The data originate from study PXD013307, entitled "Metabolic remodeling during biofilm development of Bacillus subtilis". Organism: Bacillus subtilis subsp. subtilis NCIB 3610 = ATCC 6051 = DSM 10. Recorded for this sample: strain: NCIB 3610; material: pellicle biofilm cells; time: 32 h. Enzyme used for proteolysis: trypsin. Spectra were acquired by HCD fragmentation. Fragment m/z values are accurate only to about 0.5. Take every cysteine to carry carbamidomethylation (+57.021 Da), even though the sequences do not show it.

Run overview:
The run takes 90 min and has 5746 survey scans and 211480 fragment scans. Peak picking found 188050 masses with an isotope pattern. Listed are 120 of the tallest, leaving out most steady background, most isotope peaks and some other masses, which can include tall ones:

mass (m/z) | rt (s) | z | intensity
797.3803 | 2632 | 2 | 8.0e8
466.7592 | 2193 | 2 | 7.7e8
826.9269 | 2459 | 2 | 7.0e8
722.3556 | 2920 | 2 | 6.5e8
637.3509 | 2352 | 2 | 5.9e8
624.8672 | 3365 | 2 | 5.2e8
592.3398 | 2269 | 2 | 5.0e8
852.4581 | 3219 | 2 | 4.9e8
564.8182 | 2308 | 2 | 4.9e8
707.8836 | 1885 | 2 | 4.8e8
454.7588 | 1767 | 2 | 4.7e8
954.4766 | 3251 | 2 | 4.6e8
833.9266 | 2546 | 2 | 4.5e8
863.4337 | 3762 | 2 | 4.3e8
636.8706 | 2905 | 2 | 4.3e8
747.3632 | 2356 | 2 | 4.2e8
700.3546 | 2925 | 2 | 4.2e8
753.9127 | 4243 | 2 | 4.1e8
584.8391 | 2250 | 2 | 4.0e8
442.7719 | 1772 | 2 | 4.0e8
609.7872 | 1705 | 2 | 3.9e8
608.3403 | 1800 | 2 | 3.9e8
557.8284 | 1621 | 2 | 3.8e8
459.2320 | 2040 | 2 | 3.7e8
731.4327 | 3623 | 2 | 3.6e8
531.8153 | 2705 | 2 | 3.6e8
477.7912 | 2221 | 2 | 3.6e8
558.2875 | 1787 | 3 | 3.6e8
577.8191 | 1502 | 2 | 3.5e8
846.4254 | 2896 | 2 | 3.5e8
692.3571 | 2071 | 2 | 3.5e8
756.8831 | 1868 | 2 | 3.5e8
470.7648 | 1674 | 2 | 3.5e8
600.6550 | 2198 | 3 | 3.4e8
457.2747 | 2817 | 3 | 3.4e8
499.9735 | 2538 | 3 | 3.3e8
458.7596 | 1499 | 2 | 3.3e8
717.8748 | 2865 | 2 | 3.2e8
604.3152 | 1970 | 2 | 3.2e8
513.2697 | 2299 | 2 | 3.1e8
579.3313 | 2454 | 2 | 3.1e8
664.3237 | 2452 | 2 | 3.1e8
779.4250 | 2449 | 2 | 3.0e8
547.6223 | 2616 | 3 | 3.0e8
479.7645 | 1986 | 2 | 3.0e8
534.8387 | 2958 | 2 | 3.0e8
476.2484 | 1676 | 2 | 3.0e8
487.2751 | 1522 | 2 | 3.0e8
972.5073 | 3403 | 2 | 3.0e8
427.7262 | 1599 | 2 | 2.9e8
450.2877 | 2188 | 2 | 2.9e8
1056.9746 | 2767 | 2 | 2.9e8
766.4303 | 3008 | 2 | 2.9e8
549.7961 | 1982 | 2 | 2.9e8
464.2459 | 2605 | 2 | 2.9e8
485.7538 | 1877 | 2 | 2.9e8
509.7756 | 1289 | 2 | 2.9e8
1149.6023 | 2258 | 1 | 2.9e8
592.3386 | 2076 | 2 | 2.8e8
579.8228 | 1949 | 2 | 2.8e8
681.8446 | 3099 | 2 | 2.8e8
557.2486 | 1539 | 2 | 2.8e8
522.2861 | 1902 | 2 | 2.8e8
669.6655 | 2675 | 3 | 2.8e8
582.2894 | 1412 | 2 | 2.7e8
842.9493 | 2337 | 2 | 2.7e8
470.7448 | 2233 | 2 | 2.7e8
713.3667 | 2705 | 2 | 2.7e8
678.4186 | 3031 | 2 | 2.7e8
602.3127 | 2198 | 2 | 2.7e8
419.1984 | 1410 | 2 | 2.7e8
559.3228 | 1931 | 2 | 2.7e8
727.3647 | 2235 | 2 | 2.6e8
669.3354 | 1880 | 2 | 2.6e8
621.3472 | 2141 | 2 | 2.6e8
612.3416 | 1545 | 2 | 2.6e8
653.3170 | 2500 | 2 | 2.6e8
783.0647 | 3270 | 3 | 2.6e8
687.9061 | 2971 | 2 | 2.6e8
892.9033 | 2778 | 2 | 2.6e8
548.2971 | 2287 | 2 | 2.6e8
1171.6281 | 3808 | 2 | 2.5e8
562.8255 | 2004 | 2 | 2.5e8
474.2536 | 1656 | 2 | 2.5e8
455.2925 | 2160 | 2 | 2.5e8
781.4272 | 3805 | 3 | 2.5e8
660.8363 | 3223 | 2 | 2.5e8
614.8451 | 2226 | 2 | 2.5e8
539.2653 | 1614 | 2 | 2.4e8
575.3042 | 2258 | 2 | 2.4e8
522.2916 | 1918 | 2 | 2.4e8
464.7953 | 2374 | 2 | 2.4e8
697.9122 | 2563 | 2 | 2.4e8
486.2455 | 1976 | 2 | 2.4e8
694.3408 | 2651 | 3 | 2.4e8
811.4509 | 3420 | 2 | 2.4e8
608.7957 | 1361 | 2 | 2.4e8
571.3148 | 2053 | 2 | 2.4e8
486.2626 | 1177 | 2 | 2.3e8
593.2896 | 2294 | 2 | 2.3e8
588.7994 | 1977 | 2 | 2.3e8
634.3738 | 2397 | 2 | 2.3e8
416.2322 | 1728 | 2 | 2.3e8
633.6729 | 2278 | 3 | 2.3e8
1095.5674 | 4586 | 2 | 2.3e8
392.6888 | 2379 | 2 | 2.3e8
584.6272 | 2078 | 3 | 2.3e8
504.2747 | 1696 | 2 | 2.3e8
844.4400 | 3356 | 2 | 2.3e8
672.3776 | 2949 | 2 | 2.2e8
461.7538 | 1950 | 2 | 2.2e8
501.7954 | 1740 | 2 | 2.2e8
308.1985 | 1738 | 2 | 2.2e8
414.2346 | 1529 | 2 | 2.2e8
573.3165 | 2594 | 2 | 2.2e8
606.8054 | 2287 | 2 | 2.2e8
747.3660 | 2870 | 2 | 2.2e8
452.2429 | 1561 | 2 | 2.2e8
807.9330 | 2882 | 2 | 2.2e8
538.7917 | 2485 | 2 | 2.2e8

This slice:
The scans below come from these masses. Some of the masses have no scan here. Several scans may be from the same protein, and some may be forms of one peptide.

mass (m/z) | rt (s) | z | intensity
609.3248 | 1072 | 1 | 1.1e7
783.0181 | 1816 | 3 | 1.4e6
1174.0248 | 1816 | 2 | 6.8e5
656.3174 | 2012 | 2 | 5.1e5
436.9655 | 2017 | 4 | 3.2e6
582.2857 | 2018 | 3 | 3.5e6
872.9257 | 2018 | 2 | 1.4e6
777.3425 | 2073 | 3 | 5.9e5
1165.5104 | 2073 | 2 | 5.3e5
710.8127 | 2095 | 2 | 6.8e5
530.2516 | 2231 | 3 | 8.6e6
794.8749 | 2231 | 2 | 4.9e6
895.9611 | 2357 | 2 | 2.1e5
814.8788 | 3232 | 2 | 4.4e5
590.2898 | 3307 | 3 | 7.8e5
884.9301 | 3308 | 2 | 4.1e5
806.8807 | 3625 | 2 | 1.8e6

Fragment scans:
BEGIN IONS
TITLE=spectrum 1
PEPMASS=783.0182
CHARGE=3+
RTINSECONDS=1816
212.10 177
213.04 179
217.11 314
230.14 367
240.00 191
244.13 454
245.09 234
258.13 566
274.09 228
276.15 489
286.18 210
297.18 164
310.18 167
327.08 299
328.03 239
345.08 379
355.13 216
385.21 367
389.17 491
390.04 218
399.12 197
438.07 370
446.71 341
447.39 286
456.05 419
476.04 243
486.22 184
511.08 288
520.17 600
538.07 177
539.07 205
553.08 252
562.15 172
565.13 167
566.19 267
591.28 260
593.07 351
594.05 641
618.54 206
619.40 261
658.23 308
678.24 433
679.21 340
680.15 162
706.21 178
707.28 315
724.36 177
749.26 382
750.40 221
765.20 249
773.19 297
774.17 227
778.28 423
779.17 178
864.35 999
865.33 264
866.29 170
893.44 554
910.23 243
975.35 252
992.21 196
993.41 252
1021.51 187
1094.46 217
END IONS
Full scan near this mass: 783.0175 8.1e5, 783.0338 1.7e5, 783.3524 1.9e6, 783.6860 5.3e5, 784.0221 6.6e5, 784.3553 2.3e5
Sequence: QEDTHLADQTDTQDASAMIEK
Certainty: 0.99
Source protein: Uncharacterized protein YrvD (yrvD, O32045)
Peak annotations: 230.14: a2, 240.00: b2-H2O, 258.13: b2, 276.15: y2, 345.08: a3, 355.13: b3-H2O, 389.17: y3, 456.05: b8²⁺ or b4-H2O, 520.17: y4, 591.28: y5, 678.24: y6 or b12²⁺, 706.21: b6-H2O, 724.36: b6, 749.26: y7, 750.40: y7 M+1, 864.35: y8, 865.33: y8 M+1, 910.23: b8, 975.35: y9-NH3

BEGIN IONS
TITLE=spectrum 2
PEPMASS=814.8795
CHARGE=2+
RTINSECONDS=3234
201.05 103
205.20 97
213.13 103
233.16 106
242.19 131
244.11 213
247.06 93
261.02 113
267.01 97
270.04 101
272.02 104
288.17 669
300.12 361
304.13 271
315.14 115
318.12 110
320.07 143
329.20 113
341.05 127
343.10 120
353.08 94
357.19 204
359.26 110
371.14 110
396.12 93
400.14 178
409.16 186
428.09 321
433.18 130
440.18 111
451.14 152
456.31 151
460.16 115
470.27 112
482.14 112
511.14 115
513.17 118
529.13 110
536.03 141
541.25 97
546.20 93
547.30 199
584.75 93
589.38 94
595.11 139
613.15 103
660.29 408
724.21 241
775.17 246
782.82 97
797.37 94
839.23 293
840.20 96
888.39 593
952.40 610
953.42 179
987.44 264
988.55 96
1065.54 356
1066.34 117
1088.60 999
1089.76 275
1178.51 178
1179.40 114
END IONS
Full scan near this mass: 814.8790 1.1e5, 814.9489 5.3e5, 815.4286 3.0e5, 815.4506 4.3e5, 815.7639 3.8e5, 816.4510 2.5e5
Sequence: MDGM(+15.99)LLLDEWYAR
Certainty: 0.95
Source protein: Uncharacterized N-acetyltransferase YfmK (yfmK, O34536)
Peak annotations: 247.06: b2, 304.13: b3, 409.16: y3, 433.18: b4-H2O, 451.14: b4, 546.20: b5-H2O, 595.11: y4, 724.21: y5, 839.23: y6, 840.20: y6 M+1, 952.40: y7, 953.42: y7 M+1, 1065.54: y8, 1178.51: y9, 1179.40: y9 M+1

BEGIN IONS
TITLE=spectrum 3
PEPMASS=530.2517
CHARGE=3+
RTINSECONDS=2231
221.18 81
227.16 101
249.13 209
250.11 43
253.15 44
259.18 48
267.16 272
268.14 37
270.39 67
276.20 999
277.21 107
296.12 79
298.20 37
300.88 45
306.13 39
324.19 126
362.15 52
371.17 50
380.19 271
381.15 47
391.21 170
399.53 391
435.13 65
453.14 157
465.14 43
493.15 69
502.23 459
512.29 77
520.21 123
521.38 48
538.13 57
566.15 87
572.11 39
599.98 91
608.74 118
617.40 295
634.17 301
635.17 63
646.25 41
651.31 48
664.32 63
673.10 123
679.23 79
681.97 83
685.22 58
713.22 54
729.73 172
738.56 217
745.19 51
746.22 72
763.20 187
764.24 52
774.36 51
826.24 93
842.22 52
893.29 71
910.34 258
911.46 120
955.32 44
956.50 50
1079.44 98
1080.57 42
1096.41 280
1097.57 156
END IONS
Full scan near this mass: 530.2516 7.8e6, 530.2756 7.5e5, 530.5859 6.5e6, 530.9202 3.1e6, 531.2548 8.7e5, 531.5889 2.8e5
Sequence: ILEHWFENEDTR
Certainty: 0.99
Source protein: Uncharacterized N-acetyltransferase YfmK (yfmK, O34536)
Peak annotations: 227.16: b2, 259.18: y2-NH3, 276.20: y2, 391.21: y3, 493.15: b4, 502.23: y4-H2O, 520.21: y4, 521.38: y4 M+1, 599.98: b9²⁺, 617.40: y9²⁺, 634.17: y5, 635.17: y5 M+1, 679.23: b5, 681.97: y10²⁺, 738.56: y11²⁺, 763.20: y6, 764.24: y6 M+1, 826.24: b6, 910.34: y7, 911.46: y7 M+1, 955.32: b7, 1079.44: y8-NH3, 1080.57: y8-NH3 M+1, 1096.41: y8, 1097.57: y8 M+1

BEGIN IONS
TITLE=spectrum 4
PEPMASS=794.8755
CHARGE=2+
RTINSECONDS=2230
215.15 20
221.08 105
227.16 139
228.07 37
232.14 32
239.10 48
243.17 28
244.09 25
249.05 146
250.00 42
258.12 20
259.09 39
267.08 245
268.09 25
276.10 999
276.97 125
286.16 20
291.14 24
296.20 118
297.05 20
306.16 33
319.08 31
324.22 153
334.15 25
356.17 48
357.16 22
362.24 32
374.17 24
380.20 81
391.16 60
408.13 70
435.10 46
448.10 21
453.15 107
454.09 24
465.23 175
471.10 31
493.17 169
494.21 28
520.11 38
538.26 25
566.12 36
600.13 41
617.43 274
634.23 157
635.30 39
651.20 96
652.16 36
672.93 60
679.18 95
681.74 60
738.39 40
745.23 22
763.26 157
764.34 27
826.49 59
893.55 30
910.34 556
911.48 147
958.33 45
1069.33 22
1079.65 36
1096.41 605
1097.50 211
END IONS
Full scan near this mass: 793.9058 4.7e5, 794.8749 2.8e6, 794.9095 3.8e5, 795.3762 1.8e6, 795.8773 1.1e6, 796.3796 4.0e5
The same neutral mass as scan 3, in a different charge state and at about the same time. Recurring here: that scan's y4, y5, y6, y7, y8, y9²⁺, y10²⁺ and y11²⁺.
Sequence: ILEHWFENEDTR
Certainty: 0.99
Source protein: Uncharacterized N-acetyltransferase YfmK (yfmK, O34536)
Peak annotations: 227.16: b2, 258.12: y2-H2O, 259.09: y2-NH3, 276.10: y2, 356.17: b3, 374.17: y3-NH3, 391.16: y3, 465.23: a4, 493.17: b4, 494.21: b4 M+1, 520.11: y4, 617.43: y9²⁺, 634.23: y5, 635.30: y5 M+1, 679.18: b5, 681.74: y10²⁺, 738.39: y11²⁺, 745.23: y6-H2O, 763.26: y6, 764.34: y6 M+1, 826.49: b6, 910.34: y7, 911.48: y7 M+1, 1069.33: b8, 1096.41: y8, 1097.50: y8 M+1

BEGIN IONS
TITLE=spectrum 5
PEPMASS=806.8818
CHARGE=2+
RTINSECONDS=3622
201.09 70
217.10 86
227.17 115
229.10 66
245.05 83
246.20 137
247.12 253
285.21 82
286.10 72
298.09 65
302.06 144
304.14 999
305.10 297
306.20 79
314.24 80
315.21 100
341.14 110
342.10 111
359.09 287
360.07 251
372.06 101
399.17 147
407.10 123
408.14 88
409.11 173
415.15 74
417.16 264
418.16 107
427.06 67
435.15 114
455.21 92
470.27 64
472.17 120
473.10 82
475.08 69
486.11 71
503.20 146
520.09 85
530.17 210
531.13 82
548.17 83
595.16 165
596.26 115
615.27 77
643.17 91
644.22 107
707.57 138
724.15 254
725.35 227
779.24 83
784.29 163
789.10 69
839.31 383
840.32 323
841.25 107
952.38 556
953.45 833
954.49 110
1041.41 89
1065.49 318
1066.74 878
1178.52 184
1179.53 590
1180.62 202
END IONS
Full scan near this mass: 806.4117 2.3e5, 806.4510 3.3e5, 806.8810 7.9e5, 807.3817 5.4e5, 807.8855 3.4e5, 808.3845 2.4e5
Against scan 2, this peptide measures about 16.00 Da lighter. The peaks in common include that scan's b3, y3, y4, y5, y6, y7, y8 and y9. Moved by the same mass: that scan's b4 to 435.15.
Sequence: MDGMLLLDEWYAR
Certainty: 0.99
Source protein: Uncharacterized N-acetyltransferase YfmK (yfmK, O34536)
Peak annotations: 246.20: y2, 247.12: b2, 304.14: b3, 407.10: a4, 409.11: y3, 417.16: b4-H2O, 435.15: b4, 520.09: a5, 530.17: b5-H2O, 531.13: b5-H2O M+1, 548.17: b5, 595.16: y4, 643.17: b6-H2O, 724.15: y5, 839.31: y6, 952.38: y7, 1065.49: y8, 1178.52: y9

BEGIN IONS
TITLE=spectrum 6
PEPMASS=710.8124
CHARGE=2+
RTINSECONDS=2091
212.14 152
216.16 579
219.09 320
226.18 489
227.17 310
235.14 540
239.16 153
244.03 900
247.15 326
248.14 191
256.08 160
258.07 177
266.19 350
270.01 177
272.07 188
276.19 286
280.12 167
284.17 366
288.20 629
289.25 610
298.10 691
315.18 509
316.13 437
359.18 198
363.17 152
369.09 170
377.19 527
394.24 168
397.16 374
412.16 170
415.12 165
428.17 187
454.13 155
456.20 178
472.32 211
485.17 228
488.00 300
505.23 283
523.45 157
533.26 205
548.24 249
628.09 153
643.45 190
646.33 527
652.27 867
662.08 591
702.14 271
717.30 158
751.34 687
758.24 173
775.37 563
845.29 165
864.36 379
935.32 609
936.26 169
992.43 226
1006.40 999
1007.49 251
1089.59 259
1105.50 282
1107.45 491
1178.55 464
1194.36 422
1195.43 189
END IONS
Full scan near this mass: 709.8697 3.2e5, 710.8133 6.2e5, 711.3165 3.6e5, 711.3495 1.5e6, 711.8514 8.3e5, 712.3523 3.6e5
Sequence: EWVACIEEDNR
Certainty: 0.99
Source protein: Uncharacterized N-acetyltransferase YfmK (yfmK, O34536)
Peak annotations: 272.07: y2-NH3, 288.20: a2, 298.10: b2-H2O, 397.16: b3-H2O, 415.12: b3, 533.26: y4, 646.33: b5 or y10²⁺, 662.08: y5, 702.14: prec-H2O²⁺, 758.24: y6-NH3, 775.37: y6, 935.32: y7, 936.26: y7 M+1, 1006.40: y8, 1007.49: y8 M+1, 1105.50: y9

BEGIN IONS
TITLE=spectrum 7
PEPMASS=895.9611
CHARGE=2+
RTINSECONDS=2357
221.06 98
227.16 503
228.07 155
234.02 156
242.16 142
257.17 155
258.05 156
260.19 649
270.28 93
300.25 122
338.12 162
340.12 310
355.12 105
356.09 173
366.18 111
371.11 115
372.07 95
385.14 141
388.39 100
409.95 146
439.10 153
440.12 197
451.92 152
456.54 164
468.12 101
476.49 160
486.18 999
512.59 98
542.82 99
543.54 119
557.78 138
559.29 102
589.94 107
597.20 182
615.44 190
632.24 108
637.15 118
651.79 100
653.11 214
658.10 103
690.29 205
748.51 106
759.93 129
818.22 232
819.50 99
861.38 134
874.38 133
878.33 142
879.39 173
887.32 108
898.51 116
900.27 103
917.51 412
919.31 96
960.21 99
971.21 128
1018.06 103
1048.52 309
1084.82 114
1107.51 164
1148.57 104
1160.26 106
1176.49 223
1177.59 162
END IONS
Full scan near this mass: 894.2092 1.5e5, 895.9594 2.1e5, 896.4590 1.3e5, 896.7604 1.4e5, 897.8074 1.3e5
Sequence: ASIDRFQVMQEPELK
Certainty: 0.99
Source protein: Uncharacterized N-acetyltransferase YfmK (yfmK, O34536)
Peak annotations: 242.16: y2-H2O, 260.19: y2, 486.18: y4, 615.44: y5, 690.29: b6, 818.22: b7, 874.38: y7, 917.51: b8, 1048.52: b9, 1176.49: b10, 1177.59: b10 M+1

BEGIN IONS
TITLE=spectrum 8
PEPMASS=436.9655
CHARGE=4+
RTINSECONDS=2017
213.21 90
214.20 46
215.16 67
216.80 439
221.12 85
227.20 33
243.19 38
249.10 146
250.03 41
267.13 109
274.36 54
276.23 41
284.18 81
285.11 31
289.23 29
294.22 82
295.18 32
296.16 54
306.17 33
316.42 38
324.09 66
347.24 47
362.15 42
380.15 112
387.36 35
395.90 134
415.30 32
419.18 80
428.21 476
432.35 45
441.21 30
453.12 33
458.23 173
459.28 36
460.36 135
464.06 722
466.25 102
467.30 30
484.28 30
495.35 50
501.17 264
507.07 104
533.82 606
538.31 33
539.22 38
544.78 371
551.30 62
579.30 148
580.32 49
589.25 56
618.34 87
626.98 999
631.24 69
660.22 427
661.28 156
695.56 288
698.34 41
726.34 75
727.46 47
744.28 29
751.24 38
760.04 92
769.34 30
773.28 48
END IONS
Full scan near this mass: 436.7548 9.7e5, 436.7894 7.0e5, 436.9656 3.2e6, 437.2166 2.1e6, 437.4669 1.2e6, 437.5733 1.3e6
Relative to scan 4, the neutral mass is about 156.10 Da heavier. Shared peaks include scan 4's b2. Moved by the same mass, divided by the ion's charge: that scan's y2 to 432.35 (y3 here), y9²⁺ to 695.56 (y10²⁺ here), y10²⁺ to 760.04 (y11²⁺ here).
Sequence: ILEHWFENEDTRR
Certainty: 0.99
Source protein: Uncharacterized N-acetyltransferase YfmK (yfmK, O34536)
Peak annotations: 216.80: y3²⁺, 227.20: b2, 395.90: y6²⁺, 432.35: y3, 460.36: y7²⁺, 464.06: y10³⁺, 507.07: y11³⁺, 533.82: y8²⁺, 544.78: y12³⁺, 626.98: y9²⁺, 695.56: y10²⁺, 760.04: y11²⁺

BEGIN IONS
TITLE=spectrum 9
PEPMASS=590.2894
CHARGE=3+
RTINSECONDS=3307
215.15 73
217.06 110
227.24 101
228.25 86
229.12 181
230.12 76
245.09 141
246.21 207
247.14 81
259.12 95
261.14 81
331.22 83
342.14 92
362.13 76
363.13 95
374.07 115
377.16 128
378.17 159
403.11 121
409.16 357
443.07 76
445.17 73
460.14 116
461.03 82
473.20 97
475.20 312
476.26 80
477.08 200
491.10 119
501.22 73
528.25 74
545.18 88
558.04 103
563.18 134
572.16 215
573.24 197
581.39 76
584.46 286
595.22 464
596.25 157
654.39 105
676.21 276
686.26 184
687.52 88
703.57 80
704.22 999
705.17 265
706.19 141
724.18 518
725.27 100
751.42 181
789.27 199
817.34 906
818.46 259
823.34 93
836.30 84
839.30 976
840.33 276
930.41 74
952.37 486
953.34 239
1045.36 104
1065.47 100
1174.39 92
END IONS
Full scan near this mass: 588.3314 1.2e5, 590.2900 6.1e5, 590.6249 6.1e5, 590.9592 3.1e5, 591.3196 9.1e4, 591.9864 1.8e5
Compared with scan 5, this peptide measures about 156.10 Da heavier. The peaks in common include that scan's y2, y3, y4, y5, y6, y7 and y8. Moved by the same mass: scan 5's b2 to 403.11 (b3 here), b3 to 460.14 (b4 here), b5 to 704.22 (b6 here).
Sequence: RMDGMLLLDEWYAR
Certainty: 0.99
Source protein: Uncharacterized N-acetyltransferase YfmK (yfmK, O34536)
Peak annotations: 246.21: y2, 403.11: b3, 409.16: y3, 443.07: b4-NH3, 460.14: b4, 563.18: a5, 584.46: prec-H2O³⁺, 595.22: y4, 596.25: y4 M+1, 686.26: b6-H2O, 704.22: b6, 705.17: b6 M+1, 724.18: y5, 725.27: y5 M+1, 817.34: b7, 818.46: b7 M+1, 839.30: y6, 840.33: y6 M+1, 930.41: b8, 952.37: y7, 953.34: y7 M+1, 1045.36: b9, 1065.47: y8, 1174.39: b10

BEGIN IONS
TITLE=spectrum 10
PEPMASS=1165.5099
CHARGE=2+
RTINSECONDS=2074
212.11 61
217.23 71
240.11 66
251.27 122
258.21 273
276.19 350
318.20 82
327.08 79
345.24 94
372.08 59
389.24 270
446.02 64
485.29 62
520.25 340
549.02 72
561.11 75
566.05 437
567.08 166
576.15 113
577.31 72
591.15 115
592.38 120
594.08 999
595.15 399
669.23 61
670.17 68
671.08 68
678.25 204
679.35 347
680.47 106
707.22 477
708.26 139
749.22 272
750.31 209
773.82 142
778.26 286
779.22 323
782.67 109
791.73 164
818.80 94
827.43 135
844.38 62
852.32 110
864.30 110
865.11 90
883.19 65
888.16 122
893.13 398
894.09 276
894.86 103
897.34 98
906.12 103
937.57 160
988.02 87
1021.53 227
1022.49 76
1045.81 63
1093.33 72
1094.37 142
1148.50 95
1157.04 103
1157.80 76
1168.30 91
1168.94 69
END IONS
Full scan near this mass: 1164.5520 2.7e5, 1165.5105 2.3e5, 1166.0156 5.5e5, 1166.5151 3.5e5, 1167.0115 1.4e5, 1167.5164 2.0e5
Relative to scan 1, the neutral mass is about 17.03 Da lighter. Recurring here: that scan's y2, y3, y4, y5, y7 and y8. Shifted by that mass: that scan's b6 to 707.22, b8 to 893.13.
Sequence: (-17.03)-QEDTHLADQTDTQDASAMIEK
Certainty: 0.99
Source protein: Uncharacterized protein YrvD (yrvD, O32045)
Peak annotations: 276.19: y2, 372.08: y3-NH3, 389.24: y3, 520.25: y4, 566.05: a5, 576.15: b5-H2O, 591.15: y5, 594.08: b5, 595.15: b5 M+1, 678.25: y6, 707.22: b6, 708.26: b6 M+1, 749.22: y7, 778.26: b7, 864.30: y8, 893.13: b8, 894.09: b8 M+1, 937.57: y17²⁺, 988.02: y18²⁺, 1021.53: b9, 1022.49: b9 M+1, 1093.33: y10

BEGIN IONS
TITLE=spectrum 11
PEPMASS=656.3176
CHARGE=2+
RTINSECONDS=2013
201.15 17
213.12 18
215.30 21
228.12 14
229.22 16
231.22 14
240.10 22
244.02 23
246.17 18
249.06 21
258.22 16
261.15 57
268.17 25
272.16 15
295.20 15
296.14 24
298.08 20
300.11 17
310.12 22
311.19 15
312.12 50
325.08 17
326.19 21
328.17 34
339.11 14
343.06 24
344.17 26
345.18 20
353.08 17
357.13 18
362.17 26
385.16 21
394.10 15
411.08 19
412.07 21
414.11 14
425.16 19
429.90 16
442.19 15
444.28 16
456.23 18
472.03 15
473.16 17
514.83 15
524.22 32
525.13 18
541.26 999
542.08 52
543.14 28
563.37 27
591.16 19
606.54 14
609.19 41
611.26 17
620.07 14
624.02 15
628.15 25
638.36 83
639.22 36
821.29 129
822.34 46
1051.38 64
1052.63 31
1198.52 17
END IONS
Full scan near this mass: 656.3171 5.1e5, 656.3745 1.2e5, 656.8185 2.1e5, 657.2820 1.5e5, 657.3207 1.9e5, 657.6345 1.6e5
Sequence: LM(+15.99)TEPDFTSVR
Certainty: 0.90
Source protein: Uncharacterized N-acetyltransferase YfmK (yfmK, O34536)
Peak annotations: 244.02: b2-NH3, 261.15: b2, 296.14: y5-H2O²⁺, 343.06: y3-H2O, 362.17: b3, 609.19: y5, 821.29: y7, 1051.38: y9

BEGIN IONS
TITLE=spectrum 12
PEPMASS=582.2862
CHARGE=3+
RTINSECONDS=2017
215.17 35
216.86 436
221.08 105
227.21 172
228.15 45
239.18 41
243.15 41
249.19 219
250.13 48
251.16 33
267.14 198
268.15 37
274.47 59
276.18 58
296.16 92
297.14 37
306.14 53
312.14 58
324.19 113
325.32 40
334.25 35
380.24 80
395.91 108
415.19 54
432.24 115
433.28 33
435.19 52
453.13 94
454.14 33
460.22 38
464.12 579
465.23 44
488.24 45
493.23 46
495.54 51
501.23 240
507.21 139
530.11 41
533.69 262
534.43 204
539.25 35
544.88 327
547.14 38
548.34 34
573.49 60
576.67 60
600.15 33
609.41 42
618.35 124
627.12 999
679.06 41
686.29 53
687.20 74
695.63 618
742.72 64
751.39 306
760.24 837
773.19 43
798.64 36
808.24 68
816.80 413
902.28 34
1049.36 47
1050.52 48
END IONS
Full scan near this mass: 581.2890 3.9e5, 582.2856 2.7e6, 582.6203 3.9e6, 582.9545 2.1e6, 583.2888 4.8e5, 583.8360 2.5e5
Same neutral mass as scan 8, at another charge and at about the same time. Shared peaks include scan 8's y7²⁺, y8²⁺, y9²⁺, y10²⁺, y10³⁺, y11²⁺, y11³⁺ and y12³⁺.
Sequence: ILEHWFENEDTRR
Certainty: 0.99
Source protein: Uncharacterized N-acetyltransferase YfmK (yfmK, O34536)
Peak annotations: 216.86: y3²⁺, 227.21: b2, 395.91: y6²⁺, 432.24: y3, 433.28: y3 M+1, 460.22: y7²⁺, 464.12: y10³⁺, 493.23: b4, 501.23: y11-H2O³⁺ or y11-NH3³⁺, 507.21: y11³⁺, 533.69: y8²⁺, 544.88: y12³⁺, 627.12: y9²⁺, 695.63: y10²⁺, 760.24: y11²⁺, 816.80: y12²⁺

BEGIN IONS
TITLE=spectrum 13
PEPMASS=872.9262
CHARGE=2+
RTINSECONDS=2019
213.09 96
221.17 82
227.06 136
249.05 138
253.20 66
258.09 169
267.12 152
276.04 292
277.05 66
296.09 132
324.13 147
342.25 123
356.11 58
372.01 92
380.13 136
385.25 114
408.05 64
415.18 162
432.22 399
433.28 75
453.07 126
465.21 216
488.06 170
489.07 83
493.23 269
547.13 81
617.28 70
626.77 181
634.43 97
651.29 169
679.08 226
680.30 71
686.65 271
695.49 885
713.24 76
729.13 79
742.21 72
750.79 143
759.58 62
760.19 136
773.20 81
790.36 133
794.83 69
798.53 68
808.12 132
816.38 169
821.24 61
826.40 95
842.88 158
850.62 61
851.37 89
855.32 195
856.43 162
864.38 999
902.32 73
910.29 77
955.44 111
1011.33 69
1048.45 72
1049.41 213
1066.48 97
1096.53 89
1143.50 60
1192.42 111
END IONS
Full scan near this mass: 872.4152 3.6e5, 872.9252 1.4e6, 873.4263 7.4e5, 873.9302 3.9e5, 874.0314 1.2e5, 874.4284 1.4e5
The same neutral mass as scan 12, in a different charge state and at about the same time. Recurring here: scan 12's b2, b4, y3, y9²⁺, y10²⁺ and y12²⁺.
Sequence: ILEHWFENEDTRR
Certainty: 0.99
Source protein: Uncharacterized N-acetyltransferase YfmK (yfmK, O34536)
Peak annotations: 227.06: b2, 356.11: b3, 415.18: y3-NH3, 432.22: y3, 433.28: y3 M+1, 465.21: a4, 493.23: b4, 547.13: y4, 626.77: y9²⁺, 651.29: a5, 679.08: b5, 695.49: y10²⁺, 773.20: y6-NH3, 790.36: y6, 816.38: y12²⁺, 826.40: b6, 902.32: y7-NH3, 955.44: b7, 1048.45: y8-H2O, 1049.41: y8-NH3, 1066.48: y8

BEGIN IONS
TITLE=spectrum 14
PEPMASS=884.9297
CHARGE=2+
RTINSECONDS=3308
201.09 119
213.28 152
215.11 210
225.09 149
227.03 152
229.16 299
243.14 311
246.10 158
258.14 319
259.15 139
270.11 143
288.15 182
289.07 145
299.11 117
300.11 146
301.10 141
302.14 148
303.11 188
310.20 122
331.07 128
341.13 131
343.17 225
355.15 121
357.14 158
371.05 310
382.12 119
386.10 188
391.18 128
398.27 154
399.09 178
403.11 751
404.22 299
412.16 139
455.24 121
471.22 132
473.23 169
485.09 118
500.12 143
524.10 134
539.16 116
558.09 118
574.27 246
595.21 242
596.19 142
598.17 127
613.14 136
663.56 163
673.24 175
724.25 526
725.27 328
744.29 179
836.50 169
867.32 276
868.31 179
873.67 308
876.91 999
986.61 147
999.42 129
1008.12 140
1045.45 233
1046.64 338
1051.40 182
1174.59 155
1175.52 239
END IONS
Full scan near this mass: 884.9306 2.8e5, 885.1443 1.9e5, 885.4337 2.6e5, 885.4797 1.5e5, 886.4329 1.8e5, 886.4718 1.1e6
The same neutral mass as scan 9, in a different charge state and at about the same time. The peaks in common include scan 9's b3, b9, b10, y2, y4 and y5.
Sequence: RMDGMLLLDEWYAR
Certainty: 0.90
Source protein: Uncharacterized N-acetyltransferase YfmK (yfmK, O34536)
Peak annotations: 246.10: y2, 270.11: b2-H2O, 288.15: b2, 386.10: b3-NH3, 391.18: y3-H2O, 403.11: b3, 595.21: y4, 724.25: y5, 876.91: prec-NH3²⁺, 1045.45: b9, 1174.59: b10

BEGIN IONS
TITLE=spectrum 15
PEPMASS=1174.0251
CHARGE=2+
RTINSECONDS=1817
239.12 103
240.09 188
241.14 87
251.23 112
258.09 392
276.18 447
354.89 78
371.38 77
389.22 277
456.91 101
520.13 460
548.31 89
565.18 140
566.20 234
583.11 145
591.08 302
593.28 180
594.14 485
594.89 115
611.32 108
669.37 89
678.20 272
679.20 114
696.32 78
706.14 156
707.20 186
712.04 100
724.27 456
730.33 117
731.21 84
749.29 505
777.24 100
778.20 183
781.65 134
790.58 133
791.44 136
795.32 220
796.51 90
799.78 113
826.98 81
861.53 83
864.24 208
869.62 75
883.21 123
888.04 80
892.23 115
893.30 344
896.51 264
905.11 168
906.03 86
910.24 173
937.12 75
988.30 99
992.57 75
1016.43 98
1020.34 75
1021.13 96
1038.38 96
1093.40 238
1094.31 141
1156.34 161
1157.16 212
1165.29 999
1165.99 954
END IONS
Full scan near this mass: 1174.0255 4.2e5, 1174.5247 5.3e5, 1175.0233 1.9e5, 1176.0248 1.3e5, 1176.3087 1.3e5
Same neutral mass as scan 1, at another charge and at about the same time. Shared peaks include that scan's b6, b8, y2, y3, y4, y5, y7 and y8.
Sequence: QEDTHLADQTDTQDASAMIEK
Certainty: 0.99
Source protein: Uncharacterized protein YrvD (yrvD, O32045)
Peak annotations: 240.09: b2-H2O, 258.09: b2, 276.18: y2, 354.89: b3-H2O, 371.38: y3-H2O, 389.22: y3, 456.91: b4-NH3, 520.13: y4, 583.11: a5, 591.08: y5, 593.28: b5-H2O, 594.14: b5-NH3, 611.32: b5, 678.20: y6, 679.20: y6 M+1, 696.32: a6, 706.14: b6-H2O, 707.20: b6-NH3, 724.27: b6, 749.29: y7, 777.24: b7-H2O, 778.20: b7-NH3, 795.32: b7, 796.51: b7 M+1, 864.24: y8, 892.23: b8-H2O, 893.30: b8-NH3, 910.24: b8, 992.57: y9, 1020.34: b9-H2O, 1038.38: b9, 1093.40: y10, 1094.31: y10 M+1, 1165.29: prec-H2O²⁺, 1165.99: prec-NH3²⁺

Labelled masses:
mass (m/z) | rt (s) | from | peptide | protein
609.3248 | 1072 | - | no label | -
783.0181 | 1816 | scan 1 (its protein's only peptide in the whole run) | QEDTHLADQTDTQDASAMIEK | yrvD (rests on one peptide)
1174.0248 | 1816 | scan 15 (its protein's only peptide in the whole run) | QEDTHLADQTDTQDASAMIEK | yrvD (rests on one peptide)
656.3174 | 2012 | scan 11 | LM(+15.99)TEPDFTSVR | yfmK
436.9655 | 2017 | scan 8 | ILEHWFENEDTRR | yfmK
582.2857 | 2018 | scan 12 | ILEHWFENEDTRR | yfmK
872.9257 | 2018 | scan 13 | ILEHWFENEDTRR | yfmK
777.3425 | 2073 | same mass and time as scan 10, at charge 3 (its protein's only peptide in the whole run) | (-17.03)-QEDTHLADQTDTQDASAMIEK | yrvD (rests on one peptide)
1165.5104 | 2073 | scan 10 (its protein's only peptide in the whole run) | (-17.03)-QEDTHLADQTDTQDASAMIEK | yrvD (rests on one peptide)
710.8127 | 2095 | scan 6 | EWVACIEEDNR | yfmK
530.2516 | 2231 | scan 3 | ILEHWFENEDTR | yfmK
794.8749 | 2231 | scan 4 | ILEHWFENEDTR | yfmK
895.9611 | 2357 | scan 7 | ASIDRFQVMQEPELK | yfmK
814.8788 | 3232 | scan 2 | MDGM(+15.99)LLLDEWYAR | yfmK
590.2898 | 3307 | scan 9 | RMDGMLLLDEWYAR | yfmK
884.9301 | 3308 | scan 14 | RMDGMLLLDEWYAR | yfmK
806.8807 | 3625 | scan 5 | MDGMLLLDEWYAR | yfmK

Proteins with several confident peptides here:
- Scans 2, 3, 4, 5, 6, 7, 8, 9, 11, 12, 13 and 14: 7 peptides of Uncharacterized N-acetyltransferase YfmK (yfmK, O34536). These scans cover residues 2-43 and 97-118 of its 148 residues.